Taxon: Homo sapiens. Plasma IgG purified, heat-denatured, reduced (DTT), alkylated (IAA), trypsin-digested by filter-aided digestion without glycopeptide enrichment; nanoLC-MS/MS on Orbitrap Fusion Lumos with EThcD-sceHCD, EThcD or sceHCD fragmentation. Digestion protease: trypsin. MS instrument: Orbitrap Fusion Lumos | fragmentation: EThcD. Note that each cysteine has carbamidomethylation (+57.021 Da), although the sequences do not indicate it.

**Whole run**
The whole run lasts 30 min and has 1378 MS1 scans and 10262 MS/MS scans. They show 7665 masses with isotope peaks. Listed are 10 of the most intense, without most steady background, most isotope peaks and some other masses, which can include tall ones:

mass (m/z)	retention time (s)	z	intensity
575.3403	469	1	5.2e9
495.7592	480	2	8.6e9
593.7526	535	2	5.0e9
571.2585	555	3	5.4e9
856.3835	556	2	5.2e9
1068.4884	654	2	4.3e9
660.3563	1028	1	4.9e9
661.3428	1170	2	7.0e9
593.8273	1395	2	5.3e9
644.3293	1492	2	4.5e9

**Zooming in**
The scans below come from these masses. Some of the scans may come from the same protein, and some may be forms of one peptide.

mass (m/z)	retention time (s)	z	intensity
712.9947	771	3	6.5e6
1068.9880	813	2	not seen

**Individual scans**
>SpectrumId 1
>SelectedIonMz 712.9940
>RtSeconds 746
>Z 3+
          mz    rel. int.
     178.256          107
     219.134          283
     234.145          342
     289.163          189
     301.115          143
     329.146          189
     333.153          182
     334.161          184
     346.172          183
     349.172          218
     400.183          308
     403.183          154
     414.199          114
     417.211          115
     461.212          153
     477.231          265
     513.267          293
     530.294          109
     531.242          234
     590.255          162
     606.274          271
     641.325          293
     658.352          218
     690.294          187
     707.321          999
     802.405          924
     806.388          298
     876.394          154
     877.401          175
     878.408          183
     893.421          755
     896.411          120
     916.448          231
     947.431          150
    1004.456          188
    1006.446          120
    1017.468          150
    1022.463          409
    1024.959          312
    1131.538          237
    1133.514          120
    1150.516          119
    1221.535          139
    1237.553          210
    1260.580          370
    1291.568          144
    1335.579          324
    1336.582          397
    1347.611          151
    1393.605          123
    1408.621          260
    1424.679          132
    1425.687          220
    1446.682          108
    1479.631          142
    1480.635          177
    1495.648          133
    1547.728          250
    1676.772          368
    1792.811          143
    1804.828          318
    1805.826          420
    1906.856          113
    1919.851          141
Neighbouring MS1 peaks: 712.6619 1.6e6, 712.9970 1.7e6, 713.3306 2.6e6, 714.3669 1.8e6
Fragment ions:
234.145  y2 +SK
349.172  y3 +D
477.231  y4 +Q
606.274  y5 +E
707.321  y6 +T
806.388  y7 +V
893.421  y8 +S
1022.463  y9 +E
1150.516  y10 +Q
1237.553  y11 +S
1408.621  y13 +GN
1495.648  y14 +S
333.153  z3 +DSK
461.212  z4 +Q
590.255  z5 +E
877.401  z8 +SVT
1006.446  z9 +E
1221.535  z11 +SQ
1335.579  z12 +N
1479.631  z14 +SG
896.411  z17++ +ALQ
329.146  b3 +VDN
400.183  b4 +A
513.267  b5 +L
641.325  b6 +Q
346.172  c3 +VDN
417.211  c4 +A
530.294  c5 +L
658.352  c6 +Q
802.405  c8 +SG
916.448  c9 +N
1131.538  c11 +SQ
1260.580  c12 +E
1347.611  c13 +S
1446.682  c14 +V
1547.728  c15 +T
1676.772  c16 +E
1804.828  c17 +Q
1919.851  c18 +D
690.294  y6-NH3
876.394  y8-NH3
1004.456  y9-H2O
219.134  z2+H
334.161  z3+H
878.408  z8+H
1336.582  z12+H
1393.605  z13+H
1480.635  z14+H
1792.811  z17+H
1906.856  z18+H
301.115  internal DNA
414.199  internal DNAL
1805.826  c17 isotope
First choice: VDNALQSGNSQESVTEQDSK via the M+1 peak 90%

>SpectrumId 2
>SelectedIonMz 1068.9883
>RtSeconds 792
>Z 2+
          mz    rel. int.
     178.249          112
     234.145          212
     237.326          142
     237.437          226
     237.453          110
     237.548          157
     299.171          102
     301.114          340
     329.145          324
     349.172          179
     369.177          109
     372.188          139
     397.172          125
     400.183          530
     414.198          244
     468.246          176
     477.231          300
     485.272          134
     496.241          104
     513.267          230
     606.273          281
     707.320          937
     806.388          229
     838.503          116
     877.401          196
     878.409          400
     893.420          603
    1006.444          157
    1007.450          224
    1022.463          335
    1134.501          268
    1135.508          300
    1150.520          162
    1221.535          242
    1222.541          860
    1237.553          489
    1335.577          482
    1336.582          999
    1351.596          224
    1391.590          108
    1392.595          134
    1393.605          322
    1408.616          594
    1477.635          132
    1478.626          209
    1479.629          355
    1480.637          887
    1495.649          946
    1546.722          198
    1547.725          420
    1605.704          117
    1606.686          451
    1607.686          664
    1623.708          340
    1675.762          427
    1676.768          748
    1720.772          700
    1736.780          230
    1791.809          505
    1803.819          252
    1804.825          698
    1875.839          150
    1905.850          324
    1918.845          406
Fragment ions:
234.145  y2 +SK
349.172  y3 +D
477.231  y4 +Q
606.273  y5 +E
707.320  y6 +T
806.388  y7 +V
893.420  y8 +S
1022.463  y9 +E
1150.520  y10 +Q
1237.553  y11 +S
1351.596  y12 +N
1408.616  y13 +G
1495.649  y14 +S
1623.708  y15 +Q
1736.780  y16 +L
877.401  z8
1006.444  z9 +E
1134.501  z10 +Q
1221.535  z11 +S
1335.577  z12 +N
1392.595  z13 +G
1479.629  z14 +S
1607.686  z15 +Q
1720.772  z16 +L
1791.809  z17 +A
1905.850  z18 +N
329.145  b3 +VDN
400.183  b4 +A
513.267  b5 +L
1547.725  c15
1676.768  c16 +E
1804.825  c17 +Q
1391.590  y13-NH3
1477.635  y14-H2O
1478.626  y14-NH3
1605.704  y15-H2O
1606.686  y15-NH3
878.409  z8+H
1007.450  z9+H
1135.508  z10+H
1222.541  z11+H
1336.582  z12+H
1393.605  z13+H
1480.637  z14+H
496.241  b5-NH3
1546.722  c15-H
1675.762  c16-H
1803.819  c17-H
1918.845  c18-H
372.188  a4
485.272  a5
299.171  internal NAL
301.114  internal DNA
414.198  internal DNAL
First choice: VDNALQSGNSQESVTEQDSK via the M+1 peak 90%

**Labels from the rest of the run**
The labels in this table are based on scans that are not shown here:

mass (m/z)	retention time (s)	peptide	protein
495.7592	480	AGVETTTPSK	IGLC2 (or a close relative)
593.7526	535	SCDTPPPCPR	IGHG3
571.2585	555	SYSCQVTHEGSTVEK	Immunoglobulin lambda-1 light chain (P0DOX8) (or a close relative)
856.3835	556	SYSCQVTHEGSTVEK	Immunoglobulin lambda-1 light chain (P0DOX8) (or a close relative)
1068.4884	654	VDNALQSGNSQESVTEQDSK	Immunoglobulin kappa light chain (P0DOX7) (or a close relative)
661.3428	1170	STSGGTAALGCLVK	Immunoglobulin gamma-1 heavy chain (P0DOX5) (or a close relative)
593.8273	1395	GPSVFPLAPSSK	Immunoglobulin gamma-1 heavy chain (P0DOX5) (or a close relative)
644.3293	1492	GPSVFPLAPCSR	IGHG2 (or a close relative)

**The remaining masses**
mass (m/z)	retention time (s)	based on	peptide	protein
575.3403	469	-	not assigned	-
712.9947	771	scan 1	VDNALQSGNSQESVTEQDSK via the M+1 peak	Immunoglobulin kappa light chain (P0DOX7) (or a close relative)
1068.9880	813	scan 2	VDNALQSGNSQESVTEQDSK via the M+1 peak	Immunoglobulin kappa light chain (P0DOX7) (or a close relative)
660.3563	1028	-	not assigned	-